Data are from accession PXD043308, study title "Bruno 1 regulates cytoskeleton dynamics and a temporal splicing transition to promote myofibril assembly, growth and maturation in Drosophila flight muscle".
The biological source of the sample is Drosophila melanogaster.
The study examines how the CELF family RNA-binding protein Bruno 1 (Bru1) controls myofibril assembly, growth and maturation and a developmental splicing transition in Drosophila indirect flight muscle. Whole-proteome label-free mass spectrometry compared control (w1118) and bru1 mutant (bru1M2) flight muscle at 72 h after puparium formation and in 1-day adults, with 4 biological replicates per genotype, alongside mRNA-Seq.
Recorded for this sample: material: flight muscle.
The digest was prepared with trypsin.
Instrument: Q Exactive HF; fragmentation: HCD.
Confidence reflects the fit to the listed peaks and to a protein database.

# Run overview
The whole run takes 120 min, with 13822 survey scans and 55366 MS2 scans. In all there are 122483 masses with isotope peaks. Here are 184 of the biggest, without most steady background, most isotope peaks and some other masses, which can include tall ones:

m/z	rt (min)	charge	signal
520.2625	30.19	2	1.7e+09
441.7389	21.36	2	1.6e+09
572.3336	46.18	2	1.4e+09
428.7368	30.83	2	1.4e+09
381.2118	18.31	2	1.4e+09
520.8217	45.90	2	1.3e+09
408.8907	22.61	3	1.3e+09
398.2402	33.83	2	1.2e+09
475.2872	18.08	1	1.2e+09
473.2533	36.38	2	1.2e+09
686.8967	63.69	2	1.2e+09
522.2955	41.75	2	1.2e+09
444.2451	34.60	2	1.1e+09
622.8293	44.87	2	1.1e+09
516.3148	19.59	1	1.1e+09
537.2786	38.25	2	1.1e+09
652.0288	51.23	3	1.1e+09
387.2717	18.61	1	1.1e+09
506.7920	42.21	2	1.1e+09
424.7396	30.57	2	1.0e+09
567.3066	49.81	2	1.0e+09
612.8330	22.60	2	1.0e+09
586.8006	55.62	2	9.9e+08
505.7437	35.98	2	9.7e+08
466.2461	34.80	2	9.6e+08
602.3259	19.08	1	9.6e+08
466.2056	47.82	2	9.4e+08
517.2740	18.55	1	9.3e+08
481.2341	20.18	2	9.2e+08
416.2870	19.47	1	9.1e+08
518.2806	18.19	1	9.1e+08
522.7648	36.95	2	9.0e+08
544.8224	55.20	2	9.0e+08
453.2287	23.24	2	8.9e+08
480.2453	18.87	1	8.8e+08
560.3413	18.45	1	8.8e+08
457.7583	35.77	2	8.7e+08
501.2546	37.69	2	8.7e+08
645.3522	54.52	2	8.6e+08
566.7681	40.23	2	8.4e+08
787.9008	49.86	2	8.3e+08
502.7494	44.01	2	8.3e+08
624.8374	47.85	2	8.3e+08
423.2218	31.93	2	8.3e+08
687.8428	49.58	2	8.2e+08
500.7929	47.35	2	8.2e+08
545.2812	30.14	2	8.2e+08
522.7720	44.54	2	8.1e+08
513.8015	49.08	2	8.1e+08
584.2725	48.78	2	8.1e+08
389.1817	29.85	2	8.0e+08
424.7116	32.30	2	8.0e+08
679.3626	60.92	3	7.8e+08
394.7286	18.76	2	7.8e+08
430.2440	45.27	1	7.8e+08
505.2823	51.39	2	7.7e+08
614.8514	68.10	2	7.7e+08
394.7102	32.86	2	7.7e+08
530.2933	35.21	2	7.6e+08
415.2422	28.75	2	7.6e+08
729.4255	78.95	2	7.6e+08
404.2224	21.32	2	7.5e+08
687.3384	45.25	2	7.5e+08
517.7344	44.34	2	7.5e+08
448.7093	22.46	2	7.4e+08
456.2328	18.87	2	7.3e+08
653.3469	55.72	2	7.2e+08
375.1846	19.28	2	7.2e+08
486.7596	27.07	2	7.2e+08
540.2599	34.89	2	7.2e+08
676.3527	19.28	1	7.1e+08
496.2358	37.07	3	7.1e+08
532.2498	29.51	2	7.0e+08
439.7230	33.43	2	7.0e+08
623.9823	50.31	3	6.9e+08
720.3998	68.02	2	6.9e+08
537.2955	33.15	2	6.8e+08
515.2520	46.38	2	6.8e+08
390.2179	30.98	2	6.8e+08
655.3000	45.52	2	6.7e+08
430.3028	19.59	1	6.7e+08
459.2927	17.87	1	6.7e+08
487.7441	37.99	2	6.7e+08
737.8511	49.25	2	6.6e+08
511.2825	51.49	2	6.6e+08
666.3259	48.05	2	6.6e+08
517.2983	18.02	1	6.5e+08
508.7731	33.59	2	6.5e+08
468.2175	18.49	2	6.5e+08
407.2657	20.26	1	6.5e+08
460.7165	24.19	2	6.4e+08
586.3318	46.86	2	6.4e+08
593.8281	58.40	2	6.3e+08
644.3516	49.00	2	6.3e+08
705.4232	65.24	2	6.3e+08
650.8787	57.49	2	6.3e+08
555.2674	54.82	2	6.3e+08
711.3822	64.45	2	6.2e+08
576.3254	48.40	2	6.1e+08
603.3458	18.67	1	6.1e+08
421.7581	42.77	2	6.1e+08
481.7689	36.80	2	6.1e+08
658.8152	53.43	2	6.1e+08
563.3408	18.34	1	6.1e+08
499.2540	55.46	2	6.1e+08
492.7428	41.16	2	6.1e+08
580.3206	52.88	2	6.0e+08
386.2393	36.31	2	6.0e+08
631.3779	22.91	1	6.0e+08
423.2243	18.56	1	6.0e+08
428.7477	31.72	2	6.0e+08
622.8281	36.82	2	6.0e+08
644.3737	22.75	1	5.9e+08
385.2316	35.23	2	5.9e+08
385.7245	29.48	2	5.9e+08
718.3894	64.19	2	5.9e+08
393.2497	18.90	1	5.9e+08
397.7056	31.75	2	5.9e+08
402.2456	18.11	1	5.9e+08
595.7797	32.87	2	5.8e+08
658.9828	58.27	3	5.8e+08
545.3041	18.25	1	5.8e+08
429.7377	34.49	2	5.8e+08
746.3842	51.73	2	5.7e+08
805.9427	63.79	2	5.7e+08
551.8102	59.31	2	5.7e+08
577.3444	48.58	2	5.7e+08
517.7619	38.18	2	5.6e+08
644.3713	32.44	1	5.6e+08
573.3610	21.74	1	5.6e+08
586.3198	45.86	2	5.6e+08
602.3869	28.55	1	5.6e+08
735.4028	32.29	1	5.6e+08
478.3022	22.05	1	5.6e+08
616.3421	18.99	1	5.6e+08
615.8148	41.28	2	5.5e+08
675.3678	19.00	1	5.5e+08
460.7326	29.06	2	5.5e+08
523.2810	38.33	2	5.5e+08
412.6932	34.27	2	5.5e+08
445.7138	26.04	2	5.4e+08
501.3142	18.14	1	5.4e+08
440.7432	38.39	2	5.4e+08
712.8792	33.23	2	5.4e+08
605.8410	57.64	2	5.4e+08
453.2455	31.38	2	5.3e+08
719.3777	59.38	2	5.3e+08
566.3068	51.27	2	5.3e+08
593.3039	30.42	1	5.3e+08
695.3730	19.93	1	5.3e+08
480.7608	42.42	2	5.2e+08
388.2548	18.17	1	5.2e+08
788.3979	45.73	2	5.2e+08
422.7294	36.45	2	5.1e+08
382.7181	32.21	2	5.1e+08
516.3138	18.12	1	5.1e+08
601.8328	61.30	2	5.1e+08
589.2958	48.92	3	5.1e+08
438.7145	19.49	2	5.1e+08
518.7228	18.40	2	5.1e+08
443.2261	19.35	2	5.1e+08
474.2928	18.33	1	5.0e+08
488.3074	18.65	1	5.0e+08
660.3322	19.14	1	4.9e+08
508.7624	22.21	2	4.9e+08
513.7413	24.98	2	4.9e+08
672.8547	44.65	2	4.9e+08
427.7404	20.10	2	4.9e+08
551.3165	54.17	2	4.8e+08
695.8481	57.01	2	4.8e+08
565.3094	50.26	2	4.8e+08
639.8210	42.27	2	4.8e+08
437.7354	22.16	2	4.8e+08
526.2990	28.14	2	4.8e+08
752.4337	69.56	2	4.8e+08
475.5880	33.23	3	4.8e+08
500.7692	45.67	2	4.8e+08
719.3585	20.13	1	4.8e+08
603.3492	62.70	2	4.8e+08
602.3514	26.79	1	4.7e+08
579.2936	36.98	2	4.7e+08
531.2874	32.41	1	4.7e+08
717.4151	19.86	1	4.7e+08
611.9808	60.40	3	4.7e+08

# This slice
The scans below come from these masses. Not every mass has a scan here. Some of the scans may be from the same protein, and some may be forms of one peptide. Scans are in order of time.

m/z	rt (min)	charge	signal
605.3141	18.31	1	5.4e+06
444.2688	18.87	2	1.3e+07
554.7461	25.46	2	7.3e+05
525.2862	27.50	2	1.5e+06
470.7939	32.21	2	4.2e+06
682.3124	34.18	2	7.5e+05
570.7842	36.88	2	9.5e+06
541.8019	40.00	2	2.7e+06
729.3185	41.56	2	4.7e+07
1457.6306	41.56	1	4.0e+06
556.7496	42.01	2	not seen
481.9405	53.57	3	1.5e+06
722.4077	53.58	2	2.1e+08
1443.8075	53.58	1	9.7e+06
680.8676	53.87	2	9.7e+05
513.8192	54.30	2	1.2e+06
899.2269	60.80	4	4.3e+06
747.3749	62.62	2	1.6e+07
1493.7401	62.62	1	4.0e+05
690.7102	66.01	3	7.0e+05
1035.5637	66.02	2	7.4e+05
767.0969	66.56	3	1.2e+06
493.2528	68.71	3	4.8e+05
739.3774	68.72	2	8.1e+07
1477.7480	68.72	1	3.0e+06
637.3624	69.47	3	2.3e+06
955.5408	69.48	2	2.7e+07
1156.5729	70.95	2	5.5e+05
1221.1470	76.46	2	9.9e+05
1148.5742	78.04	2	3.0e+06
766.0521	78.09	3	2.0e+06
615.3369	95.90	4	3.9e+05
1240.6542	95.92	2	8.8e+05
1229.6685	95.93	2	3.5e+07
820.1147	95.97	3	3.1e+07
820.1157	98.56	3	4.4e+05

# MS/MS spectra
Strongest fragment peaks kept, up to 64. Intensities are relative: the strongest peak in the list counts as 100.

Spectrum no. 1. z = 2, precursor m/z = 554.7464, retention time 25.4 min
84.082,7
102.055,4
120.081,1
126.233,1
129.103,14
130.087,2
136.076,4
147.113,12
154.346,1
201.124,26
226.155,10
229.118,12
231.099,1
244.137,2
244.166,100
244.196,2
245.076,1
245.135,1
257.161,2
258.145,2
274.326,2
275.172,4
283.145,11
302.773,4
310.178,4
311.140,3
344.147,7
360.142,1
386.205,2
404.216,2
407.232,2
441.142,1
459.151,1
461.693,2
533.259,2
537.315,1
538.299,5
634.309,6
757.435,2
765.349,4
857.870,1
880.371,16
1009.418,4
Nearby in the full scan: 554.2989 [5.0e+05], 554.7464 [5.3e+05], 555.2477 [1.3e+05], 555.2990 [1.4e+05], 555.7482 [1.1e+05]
Potential peptides:
  VEDMTEEQK	99%
Protein: Stress-induced-phosphoprotein 1 (Stip1, Q9VPN5)
Annotation:
immonium K-NH3 84.082
immonium E 102.055
y1-H2O+ 129.103
y1-NH3+ 130.087
y1+ 147.113
a2+ 201.124
b2+ 229.118
y2-H2O+ 257.161
y2-NH3+ 258.145
y2+ 275.172
b3+ 344.147
internal-TEE 360.142
y3-H2O+ 386.205
y3+ 404.216
y4+ 533.259
y5+ 634.309
y6+ 765.349
y7+ 880.371
y8+ 1009.418

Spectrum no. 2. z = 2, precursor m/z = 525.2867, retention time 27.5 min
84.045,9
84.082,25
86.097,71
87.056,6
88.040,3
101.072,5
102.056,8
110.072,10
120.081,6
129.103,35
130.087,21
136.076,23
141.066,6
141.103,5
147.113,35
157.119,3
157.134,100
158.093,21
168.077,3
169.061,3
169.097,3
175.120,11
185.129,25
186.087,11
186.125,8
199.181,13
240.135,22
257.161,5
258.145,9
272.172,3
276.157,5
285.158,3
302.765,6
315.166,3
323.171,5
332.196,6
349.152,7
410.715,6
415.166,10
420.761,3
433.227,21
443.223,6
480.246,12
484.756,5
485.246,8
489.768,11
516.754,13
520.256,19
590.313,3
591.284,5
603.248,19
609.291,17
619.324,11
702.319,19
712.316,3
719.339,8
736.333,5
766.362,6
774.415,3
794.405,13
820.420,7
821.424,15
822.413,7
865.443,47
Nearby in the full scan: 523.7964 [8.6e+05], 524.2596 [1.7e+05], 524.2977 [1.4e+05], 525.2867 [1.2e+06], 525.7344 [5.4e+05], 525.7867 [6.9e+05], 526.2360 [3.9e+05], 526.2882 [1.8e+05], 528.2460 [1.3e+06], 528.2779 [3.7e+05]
Potential peptides:
  AIAK[+57.0215]EGFEK	75%
Protein: Heat shock protein 60A (Hsp60A, O02649) (or a close relative), if the peptide is right
Annotation:
immonium E-H2O 84.045
immonium K-NH3 84.082
immonium L/I 86.097
immonium E 102.056
immonium F 120.081
y1-H2O+ 129.103
y1-NH3+ 130.087
y1+ 147.113
a2+ 157.134
b2+ 185.129
internal-AK[+57.0215] 257.161
y2-H2O+ 258.145
y2+ 276.157
internal-K[+57.0215]E 315.166
y7++ 433.227
b8-H2O++ 443.223
y4+ 480.246
y8++ 489.768
y5-H2O+ 591.284
y5+ 609.291
b7+ 774.415
y6+ 794.405
y7+ 865.443

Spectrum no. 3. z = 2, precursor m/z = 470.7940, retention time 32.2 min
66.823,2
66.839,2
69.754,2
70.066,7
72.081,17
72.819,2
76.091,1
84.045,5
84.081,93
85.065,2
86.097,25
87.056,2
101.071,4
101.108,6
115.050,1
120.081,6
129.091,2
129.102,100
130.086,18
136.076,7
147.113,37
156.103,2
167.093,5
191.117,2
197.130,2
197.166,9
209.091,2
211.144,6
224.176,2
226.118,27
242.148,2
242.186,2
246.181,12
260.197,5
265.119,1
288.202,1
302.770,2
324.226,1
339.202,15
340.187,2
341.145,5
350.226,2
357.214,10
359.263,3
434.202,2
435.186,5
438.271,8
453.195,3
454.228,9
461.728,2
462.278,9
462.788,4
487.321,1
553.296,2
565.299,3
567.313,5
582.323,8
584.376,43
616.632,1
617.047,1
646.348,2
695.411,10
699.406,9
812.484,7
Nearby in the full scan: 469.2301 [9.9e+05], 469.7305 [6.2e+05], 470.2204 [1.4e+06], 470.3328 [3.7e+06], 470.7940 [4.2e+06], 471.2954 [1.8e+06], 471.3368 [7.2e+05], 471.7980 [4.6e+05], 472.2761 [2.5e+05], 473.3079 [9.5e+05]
Potential peptides:
  KLDPQIVK	99%
Protein: Large ribosomal subunit protein mL40 (mRpL40, Q9VGP7)
Annotation:
immonium P 70.066
immonium V 72.081
immonium Q-NH3 84.045
immonium K-NH3 84.081
immonium L/I 86.097
immonium Q 101.071
a1+ 101.108
y1-H2O+ 129.102
y1-NH3+ 130.086
y1+ 147.113
b2-H2O+ 224.176
internal-PQ 226.118
internal-QI 242.148
b2+ 242.186
y2+ 246.181
b3-H2O+ 339.202
b3-NH3+ 340.187
internal-DPQ 341.145
b3+ 357.214
y3+ 359.263
internal-PQIV 438.271
internal-LDPQ 454.228
prec-NH3++ 462.278
y4+ 487.321
b5-NH3+ 565.299
b5+ 582.323
y5+ 584.376
b6+ 695.411
y6+ 699.406
y7+ 812.484

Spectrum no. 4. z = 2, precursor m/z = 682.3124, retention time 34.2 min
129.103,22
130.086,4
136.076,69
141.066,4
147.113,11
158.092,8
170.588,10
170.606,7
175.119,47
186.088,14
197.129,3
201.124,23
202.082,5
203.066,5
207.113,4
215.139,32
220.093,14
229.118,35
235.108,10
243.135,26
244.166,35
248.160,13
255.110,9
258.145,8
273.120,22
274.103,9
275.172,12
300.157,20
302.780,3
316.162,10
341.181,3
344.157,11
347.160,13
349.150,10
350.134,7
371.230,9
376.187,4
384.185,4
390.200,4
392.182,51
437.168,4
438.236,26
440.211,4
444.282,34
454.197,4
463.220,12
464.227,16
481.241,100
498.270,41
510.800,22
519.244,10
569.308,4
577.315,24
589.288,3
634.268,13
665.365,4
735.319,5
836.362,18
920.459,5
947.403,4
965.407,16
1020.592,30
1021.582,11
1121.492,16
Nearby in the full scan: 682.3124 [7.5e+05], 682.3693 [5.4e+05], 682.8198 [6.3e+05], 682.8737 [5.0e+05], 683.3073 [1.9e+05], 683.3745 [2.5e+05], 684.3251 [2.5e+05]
Potential peptides:
  LEGVETTN[+0.9840]EDQK	99%
Protein: Heat shock protein 60A (Hsp60A, O02649)
Annotation:
y1-H2O+ 129.103
y1-NH3+ 130.086
y1+ 147.113
a2+ 215.139
b2+ 243.135
y2-NH3+ 258.145
y2+ 275.172
b3+ 300.157
y3+ 390.200
y4+ 519.244
y5+ 634.268
y6+ 735.319
y7+ 836.362
y8-H2O+ 947.403
y8+ 965.407
y10+ 1121.492

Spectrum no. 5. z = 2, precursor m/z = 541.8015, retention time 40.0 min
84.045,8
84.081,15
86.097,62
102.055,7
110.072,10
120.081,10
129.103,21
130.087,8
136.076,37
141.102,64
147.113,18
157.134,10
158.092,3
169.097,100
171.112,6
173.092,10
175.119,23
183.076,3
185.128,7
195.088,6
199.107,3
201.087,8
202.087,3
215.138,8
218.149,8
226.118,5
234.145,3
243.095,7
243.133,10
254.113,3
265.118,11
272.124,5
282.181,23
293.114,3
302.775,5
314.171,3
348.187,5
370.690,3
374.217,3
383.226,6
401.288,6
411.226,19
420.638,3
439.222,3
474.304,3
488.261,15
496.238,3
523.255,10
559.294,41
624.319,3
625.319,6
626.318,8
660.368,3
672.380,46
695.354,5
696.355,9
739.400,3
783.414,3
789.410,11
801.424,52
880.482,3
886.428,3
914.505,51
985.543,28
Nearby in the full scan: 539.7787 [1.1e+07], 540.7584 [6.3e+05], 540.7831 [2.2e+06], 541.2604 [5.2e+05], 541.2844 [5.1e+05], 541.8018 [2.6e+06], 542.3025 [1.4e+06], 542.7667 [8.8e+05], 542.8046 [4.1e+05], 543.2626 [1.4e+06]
Potential peptides:
  PALELANAQR	99%
Protein: Heat shock protein 60A (Hsp60A, O02649) (or a close relative)
Annotation:
immonium E-H2O 84.045
immonium L/I 86.097
immonium E 102.055
a2+ 141.102
internal-AL-CO 157.134
y1-NH3+ 158.092
b2+ 169.097
y1+ 175.119
internal-AL 185.128
internal-LE-CO 215.138
internal-LE 243.133
b3+ 282.181
internal-ALE 314.171
y3+ 374.217
b4+ 411.226
y4+ 488.261
y5+ 559.294
y6+ 672.380
y7-H2O+ 783.414
y7+ 801.424
y8+ 914.505
y9+ 985.543

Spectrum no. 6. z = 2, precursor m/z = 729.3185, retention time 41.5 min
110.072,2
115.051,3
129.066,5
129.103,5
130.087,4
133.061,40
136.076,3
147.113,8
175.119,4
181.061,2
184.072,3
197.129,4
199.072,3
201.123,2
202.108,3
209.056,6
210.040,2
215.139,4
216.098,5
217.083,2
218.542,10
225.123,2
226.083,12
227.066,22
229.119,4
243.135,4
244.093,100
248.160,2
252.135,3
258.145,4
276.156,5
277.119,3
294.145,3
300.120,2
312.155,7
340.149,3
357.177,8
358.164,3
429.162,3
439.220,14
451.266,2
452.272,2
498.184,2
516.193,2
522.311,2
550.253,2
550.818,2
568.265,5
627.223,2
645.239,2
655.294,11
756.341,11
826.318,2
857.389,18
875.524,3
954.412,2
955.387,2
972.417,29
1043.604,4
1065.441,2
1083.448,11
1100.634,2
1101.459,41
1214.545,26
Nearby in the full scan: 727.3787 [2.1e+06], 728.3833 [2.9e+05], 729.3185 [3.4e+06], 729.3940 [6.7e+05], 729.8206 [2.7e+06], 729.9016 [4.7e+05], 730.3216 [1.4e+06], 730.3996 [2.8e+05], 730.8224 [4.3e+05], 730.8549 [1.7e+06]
Potential peptides:
  DQIEDTTSEYEK	99%
Protein: Heat shock protein 60A (Hsp60A, O02649)
Annotation:
y1-H2O+ 129.103
y1-NH3+ 130.087
immonium Y 136.076
y1+ 147.113
internal-DT-H2O 199.072
internal-IE-CO 215.139
a2+ 216.098
internal-DT 217.083
internal-IE-H2O 225.123
b2-H2O+ 226.083
b2-NH3+ 227.066
internal-IE 243.135
b2+ 244.093
y2-H2O+ 258.145
y2+ 276.156
b3-NH3+ 340.149
b3+ 357.177
internal-IED 358.164
y3+ 439.220
y4-H2O+ 550.253
y4+ 568.265
y5+ 655.294
y6+ 756.341
y7+ 857.389
y8-H2O+ 954.412
y8-NH3+ 955.387
y8+ 972.417
y9-H2O+ 1083.448
y9+ 1101.459
y10+ 1214.545

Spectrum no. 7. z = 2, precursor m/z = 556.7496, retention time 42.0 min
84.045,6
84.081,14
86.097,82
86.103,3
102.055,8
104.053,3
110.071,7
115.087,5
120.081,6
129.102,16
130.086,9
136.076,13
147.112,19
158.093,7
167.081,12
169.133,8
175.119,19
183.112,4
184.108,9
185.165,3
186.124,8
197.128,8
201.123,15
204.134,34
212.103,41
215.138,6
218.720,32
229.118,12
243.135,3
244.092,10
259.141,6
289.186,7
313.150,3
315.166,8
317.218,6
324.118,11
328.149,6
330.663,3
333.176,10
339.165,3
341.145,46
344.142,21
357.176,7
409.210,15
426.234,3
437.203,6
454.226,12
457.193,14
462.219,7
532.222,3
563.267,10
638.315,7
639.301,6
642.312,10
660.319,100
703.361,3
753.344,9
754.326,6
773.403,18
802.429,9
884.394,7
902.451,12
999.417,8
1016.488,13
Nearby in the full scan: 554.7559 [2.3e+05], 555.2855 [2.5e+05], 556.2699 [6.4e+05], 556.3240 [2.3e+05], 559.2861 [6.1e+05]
Potential peptides:
  IDMDGYEAAK	99%
Protein: Alanine--tRNA ligase, cytoplasmic (AlaRS, Q9VLM8)
Annotation:
immonium E-H2O 84.045
immonium K-NH3 84.081
immonium L/I 86.097
immonium E 102.055
immonium M 104.053
y1-H2O+ 129.102
y1-NH3+ 130.086
immonium Y 136.076
y1+ 147.112
a2+ 201.123
b2+ 229.118
y3+ 289.186
y6+ 638.315
y7+ 753.344
y8+ 884.394
y9+ 999.417

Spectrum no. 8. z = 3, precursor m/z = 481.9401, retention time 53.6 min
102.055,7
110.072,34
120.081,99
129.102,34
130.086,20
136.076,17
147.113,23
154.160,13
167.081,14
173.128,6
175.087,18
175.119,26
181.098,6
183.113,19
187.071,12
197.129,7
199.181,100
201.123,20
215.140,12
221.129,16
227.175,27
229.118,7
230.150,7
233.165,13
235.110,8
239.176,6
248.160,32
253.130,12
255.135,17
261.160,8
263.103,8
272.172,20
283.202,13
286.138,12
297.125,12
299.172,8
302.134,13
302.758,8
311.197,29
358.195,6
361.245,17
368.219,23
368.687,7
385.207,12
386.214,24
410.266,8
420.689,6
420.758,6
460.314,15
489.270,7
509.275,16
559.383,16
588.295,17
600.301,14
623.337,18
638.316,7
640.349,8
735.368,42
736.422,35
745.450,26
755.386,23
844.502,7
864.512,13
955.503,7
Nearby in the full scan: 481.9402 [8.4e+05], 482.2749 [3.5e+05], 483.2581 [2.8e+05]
Potential peptides:
  VSDLGQVGEVVITK	99%
Protein: Heat shock protein 60A (Hsp60A, O02649)
Annotation:
immonium E 102.055
y1-H2O+ 129.102
y1-NH3+ 130.086
y1+ 147.113
y2-H2O+ 230.150
y2+ 248.160
b3+ 302.134
y3+ 361.245
y4+ 460.314
y5+ 559.383
b6+ 600.301
y7+ 745.450

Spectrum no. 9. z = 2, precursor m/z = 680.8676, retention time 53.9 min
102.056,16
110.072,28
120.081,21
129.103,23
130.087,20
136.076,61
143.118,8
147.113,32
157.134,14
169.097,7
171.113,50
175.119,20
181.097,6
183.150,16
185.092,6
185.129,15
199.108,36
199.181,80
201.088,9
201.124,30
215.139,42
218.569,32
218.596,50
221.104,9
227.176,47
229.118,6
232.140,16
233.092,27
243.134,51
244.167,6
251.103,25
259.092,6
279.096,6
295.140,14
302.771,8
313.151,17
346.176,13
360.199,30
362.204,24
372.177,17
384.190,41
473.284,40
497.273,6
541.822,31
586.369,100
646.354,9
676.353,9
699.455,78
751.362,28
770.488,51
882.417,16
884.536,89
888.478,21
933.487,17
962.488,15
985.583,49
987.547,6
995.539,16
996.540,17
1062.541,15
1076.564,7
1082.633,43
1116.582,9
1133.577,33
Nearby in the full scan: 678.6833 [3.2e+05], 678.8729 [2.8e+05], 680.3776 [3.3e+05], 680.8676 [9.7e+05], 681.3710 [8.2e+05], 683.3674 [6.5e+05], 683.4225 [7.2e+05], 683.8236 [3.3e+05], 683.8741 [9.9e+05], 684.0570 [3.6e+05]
Potential peptides:
  YDPTNAILLQGR	99%
Protein: Stress-induced-phosphoprotein 1 (Stip1, Q9VPN5)
Annotation:
immonium Y 136.076
y1+ 175.119
y2+ 232.140
a2+ 251.103
b2+ 279.096
internal-PTN-H2O 295.140
internal-PTN 313.151
y3+ 360.199
internal-PTNA 384.190
y4+ 473.284
internal-PTNAI 497.273
y10++ 541.822
y5+ 586.369
y6+ 699.455
y7+ 770.488
y8+ 884.536
y9+ 985.583
y10+ 1082.633

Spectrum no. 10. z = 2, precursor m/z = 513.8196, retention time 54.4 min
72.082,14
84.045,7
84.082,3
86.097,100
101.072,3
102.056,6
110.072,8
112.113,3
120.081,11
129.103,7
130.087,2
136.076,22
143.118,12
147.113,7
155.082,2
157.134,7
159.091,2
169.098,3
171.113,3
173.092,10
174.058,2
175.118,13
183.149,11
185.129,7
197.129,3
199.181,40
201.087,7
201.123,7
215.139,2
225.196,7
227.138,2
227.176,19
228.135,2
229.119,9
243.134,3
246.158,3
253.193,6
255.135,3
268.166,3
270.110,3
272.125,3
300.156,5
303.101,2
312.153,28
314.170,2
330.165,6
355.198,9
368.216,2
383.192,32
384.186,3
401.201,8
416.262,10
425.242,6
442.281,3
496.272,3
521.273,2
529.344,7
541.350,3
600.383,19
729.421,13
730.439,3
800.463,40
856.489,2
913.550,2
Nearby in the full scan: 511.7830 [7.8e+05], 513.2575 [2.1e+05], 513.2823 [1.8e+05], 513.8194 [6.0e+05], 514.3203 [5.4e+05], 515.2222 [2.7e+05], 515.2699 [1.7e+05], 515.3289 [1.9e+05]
Potential peptides:
  LLAEAIGLAR	99%
Protein: RE65032p (Q6AWP5)
Annotation:
immonium E-H2O 84.045
immonium L/I 86.097
immonium E 102.056
internal-IG-CO 143.118
internal-LA-CO 157.134
internal-IG 171.113
internal-AE-CO 173.092
y1+ 175.118
internal-LA 185.129
a2+ 199.181
internal-AE 201.087
b2+ 227.176
y2+ 246.158
internal-AEA 272.125
internal-LAE 314.170
y4+ 416.262
y5+ 529.344
y6+ 600.383
y7+ 729.421
y8+ 800.463
y9+ 913.550

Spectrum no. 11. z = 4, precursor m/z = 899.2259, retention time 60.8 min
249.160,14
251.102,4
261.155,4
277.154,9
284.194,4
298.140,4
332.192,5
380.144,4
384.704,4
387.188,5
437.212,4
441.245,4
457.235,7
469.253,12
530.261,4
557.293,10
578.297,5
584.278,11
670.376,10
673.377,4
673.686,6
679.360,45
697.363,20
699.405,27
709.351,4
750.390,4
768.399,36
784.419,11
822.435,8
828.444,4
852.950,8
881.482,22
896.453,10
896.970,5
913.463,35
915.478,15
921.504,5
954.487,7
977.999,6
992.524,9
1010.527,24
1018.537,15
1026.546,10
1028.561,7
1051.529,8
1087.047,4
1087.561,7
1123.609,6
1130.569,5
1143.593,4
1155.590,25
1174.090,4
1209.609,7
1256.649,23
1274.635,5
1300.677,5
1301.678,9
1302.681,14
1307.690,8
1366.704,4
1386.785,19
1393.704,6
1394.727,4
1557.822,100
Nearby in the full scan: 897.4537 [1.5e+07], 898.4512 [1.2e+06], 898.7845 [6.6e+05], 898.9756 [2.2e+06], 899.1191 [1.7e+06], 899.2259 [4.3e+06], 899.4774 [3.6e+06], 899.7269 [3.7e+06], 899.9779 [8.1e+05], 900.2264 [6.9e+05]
Potential peptides:
  VYN[+0.9840]RGGYILHIGVVEGTLKVGDELELHIDVER	55%
Protein: Alanine--tRNA ligase, cytoplasmic (AlaRS, Q9VLM8), if the peptide is right
Annotation:
y6++ 384.704
y7++ 441.245
y6-H2O+ 750.390
y6+ 768.399
y7+ 881.482
b17++ 915.478
y8-H2O+ 992.524
y8+ 1010.527
y9+ 1123.609

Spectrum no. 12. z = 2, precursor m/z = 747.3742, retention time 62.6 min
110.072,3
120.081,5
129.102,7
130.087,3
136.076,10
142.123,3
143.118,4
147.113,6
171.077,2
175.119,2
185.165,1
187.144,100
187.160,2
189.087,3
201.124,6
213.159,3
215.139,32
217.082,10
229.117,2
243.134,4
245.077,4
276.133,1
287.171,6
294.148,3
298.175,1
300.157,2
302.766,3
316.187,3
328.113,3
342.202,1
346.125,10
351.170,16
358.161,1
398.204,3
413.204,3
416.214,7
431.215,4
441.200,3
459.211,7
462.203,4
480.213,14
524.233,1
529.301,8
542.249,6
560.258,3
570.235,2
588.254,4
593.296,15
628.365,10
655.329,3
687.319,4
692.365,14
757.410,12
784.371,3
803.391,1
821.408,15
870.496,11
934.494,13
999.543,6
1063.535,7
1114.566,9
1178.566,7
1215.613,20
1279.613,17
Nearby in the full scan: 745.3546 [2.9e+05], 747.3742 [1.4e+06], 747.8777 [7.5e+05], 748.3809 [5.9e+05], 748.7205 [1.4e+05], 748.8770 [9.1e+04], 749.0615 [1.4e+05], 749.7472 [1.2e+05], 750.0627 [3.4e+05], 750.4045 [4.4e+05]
Potential peptides:
  TLTDELEVIEGM[+15.9949]K	99%
Protein: Heat shock protein 60A (Hsp60A, O02649)
Annotation:
y1-H2O+ 129.102
y1-NH3+ 130.087
y1+ 147.113
internal-VI-CO 185.165
a2+ 187.144
internal-TD-CO 189.087
internal-EV-CO 201.124
internal-VI 213.159
b2+ 215.139
internal-TD 217.082
internal-EV 229.117
internal-EL 243.134
internal-DE 245.077
y3-CH4SO+ 287.171
y2+ 294.148
b3-H2O+ 298.175
internal-IEG 300.157
b3+ 316.187
internal-TDE-H2O 328.113
internal-LEV 342.202
internal-TDE 346.125
y3+ 351.170
internal-DEL 358.161
b4-H2O+ 413.204
y4-CH4SO+ 416.214
b4+ 431.215
internal-LTDE 459.211
y4-H2O+ 462.203
y4+ 480.213
y5-CH4SO+ 529.301
b5-H2O+ 542.249
b5+ 560.258
y5+ 593.296
y6-CH4SO+ 628.365
b6-H2O+ 655.329
y6+ 692.365
y7-CH4SO+ 757.410
b7-H2O+ 784.371
y7-H2O+ 803.391
y7+ 821.408
y8-CH4SO+ 870.496
y8+ 934.494
y9-CH4SO+ 999.543
y9+ 1063.535
y10-CH4SO+ 1114.566
y10+ 1178.566
y11-CH4SO+ 1215.613
y11+ 1279.613

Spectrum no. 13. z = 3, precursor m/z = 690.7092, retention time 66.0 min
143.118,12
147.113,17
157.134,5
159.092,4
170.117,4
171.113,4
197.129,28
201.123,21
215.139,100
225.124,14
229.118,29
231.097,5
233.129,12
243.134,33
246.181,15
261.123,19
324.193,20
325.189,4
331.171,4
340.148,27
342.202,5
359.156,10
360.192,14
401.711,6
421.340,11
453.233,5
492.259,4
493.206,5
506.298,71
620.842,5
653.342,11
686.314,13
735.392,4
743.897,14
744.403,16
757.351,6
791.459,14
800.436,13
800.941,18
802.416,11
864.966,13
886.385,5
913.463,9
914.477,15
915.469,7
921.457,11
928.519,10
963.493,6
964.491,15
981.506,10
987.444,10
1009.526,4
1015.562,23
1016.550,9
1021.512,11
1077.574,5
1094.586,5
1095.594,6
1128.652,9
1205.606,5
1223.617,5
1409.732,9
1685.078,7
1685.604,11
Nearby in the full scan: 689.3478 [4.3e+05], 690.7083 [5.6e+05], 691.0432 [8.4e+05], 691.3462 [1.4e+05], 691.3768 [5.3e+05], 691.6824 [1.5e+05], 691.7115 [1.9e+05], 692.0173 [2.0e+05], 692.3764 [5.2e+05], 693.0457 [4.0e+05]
Potential peptides:
  EIVELTEQISHATIPYVK	99%
Protein: Alanine--tRNA ligase, cytoplasmic (AlaRS, Q9VLM8)
Annotation:
y1+ 147.113
internal-IS 201.123
a2+ 215.139
b2-H2O+ 225.124
internal-VE 229.118
internal-TE 231.097
internal-PY-CO 233.129
b2+ 243.134
y2+ 246.181
internal-PY 261.123
b3-H2O+ 324.193
b3+ 342.202
internal-TEQ 359.156
internal-PYV 360.192
b4-H2O+ 453.233
y4+ 506.298
y13-NH3++ 735.392
y13++ 743.897
y13++ isotope 744.403
y7+ 791.459
y14++ 800.436
y14++ isotope 800.941
y15++ 864.966
y8+ 928.519
y9+ 1015.562
y10+ 1128.652

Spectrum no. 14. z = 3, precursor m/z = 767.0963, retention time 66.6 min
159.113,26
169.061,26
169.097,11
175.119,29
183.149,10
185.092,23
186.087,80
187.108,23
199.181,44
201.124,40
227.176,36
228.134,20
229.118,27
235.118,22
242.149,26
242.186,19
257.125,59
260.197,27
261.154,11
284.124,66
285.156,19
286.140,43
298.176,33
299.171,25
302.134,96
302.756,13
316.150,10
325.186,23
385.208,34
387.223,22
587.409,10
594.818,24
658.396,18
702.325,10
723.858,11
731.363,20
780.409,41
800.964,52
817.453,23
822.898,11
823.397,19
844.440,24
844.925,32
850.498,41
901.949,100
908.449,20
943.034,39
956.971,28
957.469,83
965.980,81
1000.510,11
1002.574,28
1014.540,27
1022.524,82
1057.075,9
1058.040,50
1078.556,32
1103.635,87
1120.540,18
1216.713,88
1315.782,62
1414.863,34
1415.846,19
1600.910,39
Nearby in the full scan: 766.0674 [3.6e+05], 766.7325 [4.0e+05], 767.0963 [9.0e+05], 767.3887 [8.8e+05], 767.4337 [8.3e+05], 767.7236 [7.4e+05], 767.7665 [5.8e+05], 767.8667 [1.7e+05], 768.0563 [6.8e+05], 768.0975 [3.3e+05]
Relative to scan 8, the neutral mass is about 855.47 Da heavier. Shared peaks include scan 8's b3+. Moved by the same mass: scan 8's y1+ to 1002.574 (y8+ here), y2+ to 1103.635 (y9+ here), y3+ to 1216.713 (y10+ here), y4+ to 1315.782 (y11+ here), y5+ to 1414.863 (y12+ here).
Potential peptides:
  VSDLGQVGEVVITK[+57.0215]DDTLLLK	90%
Protein: Heat shock protein 60A (Hsp60A, O02649)
Annotation:
a2+ 159.113
b2-H2O+ 169.097
b2+ 187.108
y2-H2O+ 242.186
y2+ 260.197
b3-H2O+ 284.124
internal-GQV 285.156
internal-DLG 286.140
internal-LGQ 299.171
b3+ 302.134
internal-SDL 316.150
internal-VGEV 385.208
y5+ 587.409
y11++ 658.396
y14++ 800.964
y7+ 817.453
y15++ 850.498
y17++ 943.034
y8+ 1002.574
y19++ 1057.075
y9+ 1103.635
y10+ 1216.713
y11+ 1315.782
y12+ 1414.863
y14+ 1600.910

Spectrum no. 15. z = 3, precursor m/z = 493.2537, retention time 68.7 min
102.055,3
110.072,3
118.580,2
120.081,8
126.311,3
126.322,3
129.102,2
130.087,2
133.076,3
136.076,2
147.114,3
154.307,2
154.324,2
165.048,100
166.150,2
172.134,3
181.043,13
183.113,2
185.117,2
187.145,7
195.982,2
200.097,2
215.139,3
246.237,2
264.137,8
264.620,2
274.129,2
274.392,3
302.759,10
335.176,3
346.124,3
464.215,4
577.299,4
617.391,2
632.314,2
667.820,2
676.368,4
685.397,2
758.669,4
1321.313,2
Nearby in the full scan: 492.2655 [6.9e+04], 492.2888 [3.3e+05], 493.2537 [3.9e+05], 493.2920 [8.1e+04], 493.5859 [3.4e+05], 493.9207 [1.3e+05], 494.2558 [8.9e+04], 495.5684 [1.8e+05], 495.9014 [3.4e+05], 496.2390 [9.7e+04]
Against scan 12, the neutral mass is about 15.99 Da lighter. The peaks in common include that scan's b2+ and y1+. Shifted by that mass: scan 12's y3+ to 335.176, y4+ to 464.215, y5+ to 577.299, y6+ to 676.368.
Potential peptides:
  TLTDELEVIEGMK	90%
Protein: Heat shock protein 60A (Hsp60A, O02649)
Annotation:
immonium E 102.055
y1-H2O+ 129.102
y1-NH3+ 130.087
y1+ 147.114
a2+ 187.145
b2+ 215.139
y3+ 335.176
y4+ 464.215
y5+ 577.299
y11++ 632.314
y6+ 676.368

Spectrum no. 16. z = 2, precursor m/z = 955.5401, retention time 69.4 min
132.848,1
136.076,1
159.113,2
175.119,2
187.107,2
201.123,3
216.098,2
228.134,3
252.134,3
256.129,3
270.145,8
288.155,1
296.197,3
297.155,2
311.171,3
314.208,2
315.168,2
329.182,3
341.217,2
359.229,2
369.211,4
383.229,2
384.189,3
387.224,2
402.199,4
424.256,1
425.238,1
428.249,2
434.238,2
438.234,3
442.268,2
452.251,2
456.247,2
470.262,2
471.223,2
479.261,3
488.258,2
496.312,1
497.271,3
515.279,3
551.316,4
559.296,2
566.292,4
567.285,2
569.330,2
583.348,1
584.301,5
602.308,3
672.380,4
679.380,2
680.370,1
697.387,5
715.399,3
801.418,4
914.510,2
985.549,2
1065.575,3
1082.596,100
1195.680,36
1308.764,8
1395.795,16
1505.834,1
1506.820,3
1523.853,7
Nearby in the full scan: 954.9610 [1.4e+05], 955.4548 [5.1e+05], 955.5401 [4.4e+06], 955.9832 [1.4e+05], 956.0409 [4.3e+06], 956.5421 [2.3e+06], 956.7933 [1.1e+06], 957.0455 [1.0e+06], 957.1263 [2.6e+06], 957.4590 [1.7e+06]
Relative to scan 5, this peptide measures about 827.48 Da heavier. Shared peaks include that scan's y1+, y4+, y5+, y6+, y7+, y8+ and y9+.
Potential peptides:
  ISSVQSIIPALELANAQR	99%
Protein: Heat shock protein 60A (Hsp60A, O02649)
Annotation:
internal-SV-CO 159.113
y1+ 175.119
internal-SV 187.107
b2+ 201.123
internal-QS 216.098
internal-VQ 228.134
b3-H2O+ 270.145
b3+ 288.155
internal-SII-H2O 296.197
internal-SVQ-H2O 297.155
internal-QSI-H2O 311.171
internal-SII 314.208
internal-SVQ 315.168
internal-QSI 329.182
a4+ 359.229
b4-H2O+ 369.211
b4+ 387.224
internal-SSVQ 402.199
internal-VQSI 428.249
internal-QSII 442.268
y4+ 488.258
b5-H2O+ 497.271
b5+ 515.279
y5+ 559.296
b6-H2O+ 584.301
y6+ 672.380
b7-H2O+ 697.387
b7+ 715.399
y7+ 801.418
y8+ 914.510
y9+ 985.549
y10-NH3+ 1065.575
y10+ 1082.596
y11+ 1195.680
y12+ 1308.764
y13+ 1395.795
y14-H2O+ 1505.834
y14-NH3+ 1506.820
y14+ 1523.853

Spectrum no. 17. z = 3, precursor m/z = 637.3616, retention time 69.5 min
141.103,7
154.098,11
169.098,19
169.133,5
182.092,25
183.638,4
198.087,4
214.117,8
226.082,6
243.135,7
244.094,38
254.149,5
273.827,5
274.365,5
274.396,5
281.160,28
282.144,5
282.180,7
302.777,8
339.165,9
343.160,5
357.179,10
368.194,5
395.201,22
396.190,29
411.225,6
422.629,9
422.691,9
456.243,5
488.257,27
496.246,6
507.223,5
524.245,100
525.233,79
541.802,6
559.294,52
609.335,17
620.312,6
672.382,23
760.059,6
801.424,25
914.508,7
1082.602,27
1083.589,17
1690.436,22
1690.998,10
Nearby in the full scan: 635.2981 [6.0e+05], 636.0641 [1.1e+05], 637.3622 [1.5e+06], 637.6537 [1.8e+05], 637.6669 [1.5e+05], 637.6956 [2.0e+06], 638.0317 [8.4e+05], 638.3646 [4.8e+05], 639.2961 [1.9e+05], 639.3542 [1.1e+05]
The same neutral mass as scan 16, in a different charge state and at about the same time. The peaks in common include scan 16's y4+, y5+, y6+, y7+, y8+ and y10+.
Potential peptides:
  ISSVQSIIPALELANAQR	90%
Protein: Heat shock protein 60A (Hsp60A, O02649)
Annotation:
internal-IPA 282.180
internal-PALE 411.225
y4+ 488.257
y10++ 541.802
y5+ 559.294
y6+ 672.382
y7+ 801.424
y8+ 914.508
y10+ 1082.602

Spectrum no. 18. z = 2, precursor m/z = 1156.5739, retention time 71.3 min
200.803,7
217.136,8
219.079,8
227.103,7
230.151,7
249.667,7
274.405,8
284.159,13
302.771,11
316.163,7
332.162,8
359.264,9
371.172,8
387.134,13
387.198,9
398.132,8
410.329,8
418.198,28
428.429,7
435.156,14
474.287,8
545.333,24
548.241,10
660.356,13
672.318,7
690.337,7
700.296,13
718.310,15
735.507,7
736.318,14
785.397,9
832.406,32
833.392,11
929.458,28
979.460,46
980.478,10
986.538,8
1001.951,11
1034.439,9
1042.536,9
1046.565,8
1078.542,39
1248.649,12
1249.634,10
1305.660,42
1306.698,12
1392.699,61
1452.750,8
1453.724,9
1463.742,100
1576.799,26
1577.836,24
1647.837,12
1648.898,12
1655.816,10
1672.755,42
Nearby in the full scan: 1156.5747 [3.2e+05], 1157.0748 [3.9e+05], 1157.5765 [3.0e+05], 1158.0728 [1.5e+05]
Potential peptides:
  STLTDM[+15.9949]AIASGGIVFGDDADLVK	99%
Protein: Heat shock protein 60A (Hsp60A, O02649)
Annotation:
internal-M[+15.9949]A 219.079
b3-H2O+ 284.159
internal-M[+15.9949]AI 332.162
y3+ 359.264
internal-TDM[+15.9949]A 435.156
y4+ 474.287
y5+ 545.333
y6+ 660.356
b7-CH4SO+ 672.318
b7-H2O+ 718.310
b7+ 736.318
y8+ 832.406
y9+ 979.460
y10+ 1078.542
y12+ 1248.649
y13+ 1305.660
y14+ 1392.699
y15+ 1463.742
y16+ 1576.799
y17+ 1647.837

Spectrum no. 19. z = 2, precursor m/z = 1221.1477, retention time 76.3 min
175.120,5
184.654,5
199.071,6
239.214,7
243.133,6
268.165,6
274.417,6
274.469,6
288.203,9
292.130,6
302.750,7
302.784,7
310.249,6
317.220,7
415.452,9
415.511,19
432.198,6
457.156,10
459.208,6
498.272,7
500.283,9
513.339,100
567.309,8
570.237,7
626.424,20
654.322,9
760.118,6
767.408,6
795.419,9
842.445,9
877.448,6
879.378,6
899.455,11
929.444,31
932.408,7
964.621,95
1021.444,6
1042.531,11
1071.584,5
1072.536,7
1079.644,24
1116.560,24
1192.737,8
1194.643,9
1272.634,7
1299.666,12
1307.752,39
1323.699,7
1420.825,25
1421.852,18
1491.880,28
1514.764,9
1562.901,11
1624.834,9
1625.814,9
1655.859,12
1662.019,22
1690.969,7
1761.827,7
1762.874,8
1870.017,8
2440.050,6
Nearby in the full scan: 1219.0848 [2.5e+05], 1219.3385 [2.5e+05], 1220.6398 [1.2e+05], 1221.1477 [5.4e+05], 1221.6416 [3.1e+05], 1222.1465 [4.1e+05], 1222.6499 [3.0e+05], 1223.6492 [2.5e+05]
Potential peptides:
  ESEELYQAAIDIDPQLLPVAVK	99%
Protein: Large ribosomal subunit protein mL40 (mRpL40, Q9VGP7)
Annotation:
b2-H2O+ 199.071
internal-EL 243.133
internal-PVA 268.165
internal-YQ 292.130
y3+ 317.220
b4-H2O+ 457.156
internal-SEEL 459.208
y5+ 513.339
b5-H2O+ 570.237
y6+ 626.424
b7+ 879.378
b8-H2O+ 932.408
y9+ 964.621
b9+ 1021.444
y10+ 1079.644
y11+ 1192.737
y12+ 1307.752
y13+ 1420.825
y14+ 1491.880
y15+ 1562.901
y16+ 1690.969

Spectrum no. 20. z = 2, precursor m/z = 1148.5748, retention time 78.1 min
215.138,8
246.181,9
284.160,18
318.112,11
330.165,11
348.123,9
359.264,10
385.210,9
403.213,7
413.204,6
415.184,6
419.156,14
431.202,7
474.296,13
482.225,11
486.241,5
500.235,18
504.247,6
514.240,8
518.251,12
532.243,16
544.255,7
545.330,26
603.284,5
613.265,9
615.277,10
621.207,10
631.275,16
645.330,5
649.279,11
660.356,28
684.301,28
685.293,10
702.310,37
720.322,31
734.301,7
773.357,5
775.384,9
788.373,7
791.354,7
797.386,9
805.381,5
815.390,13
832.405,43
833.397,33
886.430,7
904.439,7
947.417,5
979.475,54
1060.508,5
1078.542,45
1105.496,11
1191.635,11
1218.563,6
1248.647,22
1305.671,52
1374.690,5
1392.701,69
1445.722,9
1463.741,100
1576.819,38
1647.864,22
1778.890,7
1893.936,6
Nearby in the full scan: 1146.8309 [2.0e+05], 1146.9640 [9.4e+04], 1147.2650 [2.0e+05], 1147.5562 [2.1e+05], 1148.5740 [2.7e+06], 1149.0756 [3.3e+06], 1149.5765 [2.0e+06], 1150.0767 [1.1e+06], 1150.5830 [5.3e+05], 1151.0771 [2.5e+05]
Relative to scan 18, the neutral mass is about 16.00 Da lighter. The peaks in common include scan 18's y9+, y10+, y12+, y13+, y14+, y15+, y16+ and y17+. Shifted by that mass: that scan's b7+ to 720.322.
Potential peptides:
  STLTDMAIASGGIVFGDDADLVK	99%
Protein: Heat shock protein 60A (Hsp60A, O02649)
Annotation:
internal-TL 215.138
y2+ 246.181
b3-H2O+ 284.160
internal-DMA 318.112
internal-LTD 330.165
internal-TDM 348.123
y3+ 359.264
b4-H2O+ 385.210
b4+ 403.213
internal-DADL 415.184
y4+ 474.296
b5-H2O+ 500.235
b5+ 518.251
y5+ 545.330
b6-H2O+ 631.275
b6+ 649.279
y6+ 660.356
b7-H2O+ 702.310
b7+ 720.322
y7+ 775.384
b8-H2O+ 815.390
y8+ 832.405
b8+ 833.397
b9-H2O+ 886.430
b9+ 904.439
y9+ 979.475
y10+ 1078.542
y11+ 1191.635
y12+ 1248.647
y13+ 1305.671
y14-H2O+ 1374.690
y14+ 1392.701
y15-H2O+ 1445.722
y15+ 1463.741
y16+ 1576.819
y17+ 1647.864
y18+ 1778.890
y19+ 1893.936

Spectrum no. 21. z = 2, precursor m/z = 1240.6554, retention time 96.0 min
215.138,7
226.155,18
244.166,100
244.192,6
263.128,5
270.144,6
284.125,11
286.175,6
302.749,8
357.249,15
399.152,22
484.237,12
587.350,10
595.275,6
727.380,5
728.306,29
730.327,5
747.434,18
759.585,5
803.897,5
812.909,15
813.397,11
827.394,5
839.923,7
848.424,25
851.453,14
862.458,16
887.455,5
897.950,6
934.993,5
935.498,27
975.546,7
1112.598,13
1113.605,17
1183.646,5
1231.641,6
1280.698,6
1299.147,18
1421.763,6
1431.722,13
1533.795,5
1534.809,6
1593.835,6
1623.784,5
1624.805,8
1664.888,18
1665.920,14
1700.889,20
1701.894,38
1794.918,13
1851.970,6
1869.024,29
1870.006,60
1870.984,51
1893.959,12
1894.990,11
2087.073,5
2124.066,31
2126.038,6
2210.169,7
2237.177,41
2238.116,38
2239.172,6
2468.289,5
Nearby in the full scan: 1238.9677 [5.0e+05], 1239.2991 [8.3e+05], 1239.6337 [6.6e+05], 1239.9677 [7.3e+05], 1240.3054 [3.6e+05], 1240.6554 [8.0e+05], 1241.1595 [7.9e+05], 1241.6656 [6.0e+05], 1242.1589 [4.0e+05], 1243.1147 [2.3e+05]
Potential peptides:
  TAITDASGVASLLTTAEAVVTEIPK with a sodium ion in place of a proton (+21.982 Da) (unlocalised)	40%
Protein: Heat shock protein 60A (Hsp60A, O02649), if the peptide is right
Annotation:
y2-H2O+ 226.155
y2+ 244.166
b3+ 286.175
y3+ 357.249
b5-H2O+ 484.237
y5+ 587.350
b10+ 887.455
prec-H2O++ 1231.641
b17+ 1624.805
y16+ 1664.888
b19+ 1794.918
b20+ 1893.959
b22+ 2124.066
b23+ 2237.177

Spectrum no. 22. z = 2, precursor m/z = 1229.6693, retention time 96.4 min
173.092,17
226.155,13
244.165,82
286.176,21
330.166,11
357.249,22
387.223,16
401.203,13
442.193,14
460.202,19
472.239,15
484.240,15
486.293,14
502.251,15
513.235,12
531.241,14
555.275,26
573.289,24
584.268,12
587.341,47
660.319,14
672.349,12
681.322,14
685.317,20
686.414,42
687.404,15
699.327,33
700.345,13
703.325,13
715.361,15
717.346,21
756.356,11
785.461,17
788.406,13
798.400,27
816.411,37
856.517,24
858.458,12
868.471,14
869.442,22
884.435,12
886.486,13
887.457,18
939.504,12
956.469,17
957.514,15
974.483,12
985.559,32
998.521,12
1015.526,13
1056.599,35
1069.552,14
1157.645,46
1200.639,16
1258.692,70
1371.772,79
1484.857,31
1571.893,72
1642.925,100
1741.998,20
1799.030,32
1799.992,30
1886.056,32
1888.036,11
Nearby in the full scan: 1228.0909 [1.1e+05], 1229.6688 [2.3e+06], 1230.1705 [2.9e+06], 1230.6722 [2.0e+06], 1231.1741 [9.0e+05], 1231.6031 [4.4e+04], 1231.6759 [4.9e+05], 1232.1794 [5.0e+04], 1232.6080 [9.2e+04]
Potential peptides:
  TAITDASGVASLLTTAEAVVTEIPK	99%
Protein: Heat shock protein 60A (Hsp60A, O02649)
Annotation:
b2+ 173.092
y2-H2O+ 226.155
y2+ 244.165
b3+ 286.176
internal-ITD 330.166
y3+ 357.249
b4+ 387.223
internal-AITD 401.203
b5-H2O+ 484.240
y4+ 486.293
b5+ 502.251
b6-H2O+ 555.275
b6+ 573.289
y5+ 587.341
b7+ 660.319
y6+ 686.414
b8-H2O+ 699.327
b8+ 717.346
b9-H2O+ 798.400
b9+ 816.411
y8+ 856.517
b10-H2O+ 869.442
b10+ 887.457
b11-H2O+ 956.469
b11+ 974.483
y9+ 985.559
y10+ 1056.599
b12-H2O+ 1069.552
y11+ 1157.645
b13+ 1200.639
y12+ 1258.692
y13+ 1371.772
y14+ 1484.857
y15+ 1571.893
y16+ 1642.925
y17+ 1741.998
y18+ 1799.030
y19+ 1886.056

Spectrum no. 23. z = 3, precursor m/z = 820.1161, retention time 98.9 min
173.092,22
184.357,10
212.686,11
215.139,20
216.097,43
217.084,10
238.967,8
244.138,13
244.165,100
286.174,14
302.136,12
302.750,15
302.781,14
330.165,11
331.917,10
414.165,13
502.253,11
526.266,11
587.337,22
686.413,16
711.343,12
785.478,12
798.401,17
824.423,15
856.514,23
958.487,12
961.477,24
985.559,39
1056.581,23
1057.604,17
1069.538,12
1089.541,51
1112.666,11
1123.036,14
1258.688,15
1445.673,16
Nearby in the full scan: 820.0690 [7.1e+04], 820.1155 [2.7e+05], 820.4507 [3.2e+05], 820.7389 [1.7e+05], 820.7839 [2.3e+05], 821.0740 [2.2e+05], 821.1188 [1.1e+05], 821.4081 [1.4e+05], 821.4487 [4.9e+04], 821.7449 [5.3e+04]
Same neutral mass as scan 22, in a different charge state, but 2 min later. Shared peaks include scan 22's b5+, y2+, y5+, y6+, y8+, y9+, y10+ and y12+.
Potential peptides:
  TAITDASGVASLLTTAEAVVTEIPK	90%
Protein: Heat shock protein 60A (Hsp60A, O02649)
Annotation:
b2+ 173.092
internal-IT 215.139
internal-ASG 216.097
internal-TD 217.084
y2+ 244.165
b3+ 286.174
internal-TAE 302.136
internal-ITD 330.165
b5+ 502.253
y5+ 587.337
y6+ 686.413
y7+ 785.478
b9-H2O+ 798.401
y8+ 856.514
y9+ 985.559
y10+ 1056.581
b12-H2O+ 1069.538
y12+ 1258.688

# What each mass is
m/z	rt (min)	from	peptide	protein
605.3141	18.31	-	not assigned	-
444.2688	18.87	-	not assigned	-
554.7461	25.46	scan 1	VEDMTEEQK	Stip1
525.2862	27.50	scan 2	AIAK[+57.0215]EGFEK (uncertain)	Hsp60A (or a close relative), if the peptide is right
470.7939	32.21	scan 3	KLDPQIVK	mRpL40
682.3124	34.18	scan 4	LEGVETTN[+0.9840]EDQK	Hsp60A
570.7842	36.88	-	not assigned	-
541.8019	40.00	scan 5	PALELANAQR	Hsp60A (or a close relative)
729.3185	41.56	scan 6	DQIEDTTSEYEK	Hsp60A
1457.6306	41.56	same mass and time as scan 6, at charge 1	DQIEDTTSEYEK	Hsp60A
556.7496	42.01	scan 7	IDMDGYEAAK	AlaRS
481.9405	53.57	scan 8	VSDLGQVGEVVITK	Hsp60A
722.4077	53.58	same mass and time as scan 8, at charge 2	VSDLGQVGEVVITK	Hsp60A
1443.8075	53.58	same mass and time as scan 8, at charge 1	VSDLGQVGEVVITK	Hsp60A
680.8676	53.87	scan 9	YDPTNAILLQGR	Stip1
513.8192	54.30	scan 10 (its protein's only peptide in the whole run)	LLAEAIGLAR	RE65032p (Q6AWP5) (rests on one peptide)
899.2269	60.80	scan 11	VYN[+0.9840]RGGYILHIGVVEGTLKVGDELELHIDVER (uncertain)	AlaRS, if the peptide is right
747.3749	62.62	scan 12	TLTDELEVIEGM[+15.9949]K	Hsp60A
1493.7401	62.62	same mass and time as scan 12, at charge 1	TLTDELEVIEGM[+15.9949]K	Hsp60A
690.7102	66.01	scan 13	EIVELTEQISHATIPYVK	AlaRS
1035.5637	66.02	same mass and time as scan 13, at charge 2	EIVELTEQISHATIPYVK	AlaRS
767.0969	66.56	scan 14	VSDLGQVGEVVITK[+57.0215]DDTLLLK	Hsp60A
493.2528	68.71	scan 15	TLTDELEVIEGMK	Hsp60A
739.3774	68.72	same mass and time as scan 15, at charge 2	TLTDELEVIEGMK	Hsp60A
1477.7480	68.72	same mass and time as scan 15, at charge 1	TLTDELEVIEGMK	Hsp60A
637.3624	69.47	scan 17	ISSVQSIIPALELANAQR	Hsp60A
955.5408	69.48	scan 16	ISSVQSIIPALELANAQR	Hsp60A
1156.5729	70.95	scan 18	STLTDM[+15.9949]AIASGGIVFGDDADLVK	Hsp60A
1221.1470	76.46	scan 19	ESEELYQAAIDIDPQLLPVAVK	mRpL40
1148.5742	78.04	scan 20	STLTDMAIASGGIVFGDDADLVK	Hsp60A
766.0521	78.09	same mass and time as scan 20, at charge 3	STLTDMAIASGGIVFGDDADLVK	Hsp60A
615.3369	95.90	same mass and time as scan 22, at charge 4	TAITDASGVASLLTTAEAVVTEIPK	Hsp60A
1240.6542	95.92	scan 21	TAITDASGVASLLTTAEAVVTEIPK and a sodium ion in place of a proton (+21.982 Da), position not fixed by the fragments (only a guess)	Hsp60A, if the peptide is right
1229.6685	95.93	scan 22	TAITDASGVASLLTTAEAVVTEIPK	Hsp60A
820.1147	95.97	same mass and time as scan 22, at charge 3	TAITDASGVASLLTTAEAVVTEIPK	Hsp60A
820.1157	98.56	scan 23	TAITDASGVASLLTTAEAVVTEIPK	Hsp60A

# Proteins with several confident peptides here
- Scans 1 and 9: 2 peptides of Stress-induced-phosphoprotein 1 (Stip1, Q9VPN5). These scans cover residues 101-112 and 162-170 of its 490 residues.
- Scans 3 and 19: 2 peptides of Large ribosomal subunit protein mL40 (mRpL40, Q9VGP7). These scans cover residues 43-50 and 147-168 of its 196 residues.
- Scans 4, 5, 6, 8, 12, 14, 15, 16, 17, 18, 20, 22 and 23: 9 peptides of Heat shock protein 60A (Hsp60A, O02649). These scans cover residues 202-214, 247-264, 307-329, 335-355, 372-383, 447-458 and 523-547 of its 573 residues. 1 of the peptides could also come from a close relative. Scans 2 and 21 may belong here too.
- Scans 7 and 13: 2 peptides of Alanine--tRNA ligase, cytoplasmic (AlaRS, Q9VLM8). These scans cover residues 435-444 and 796-813 of its 966 residues. Scan 11 may belong here too.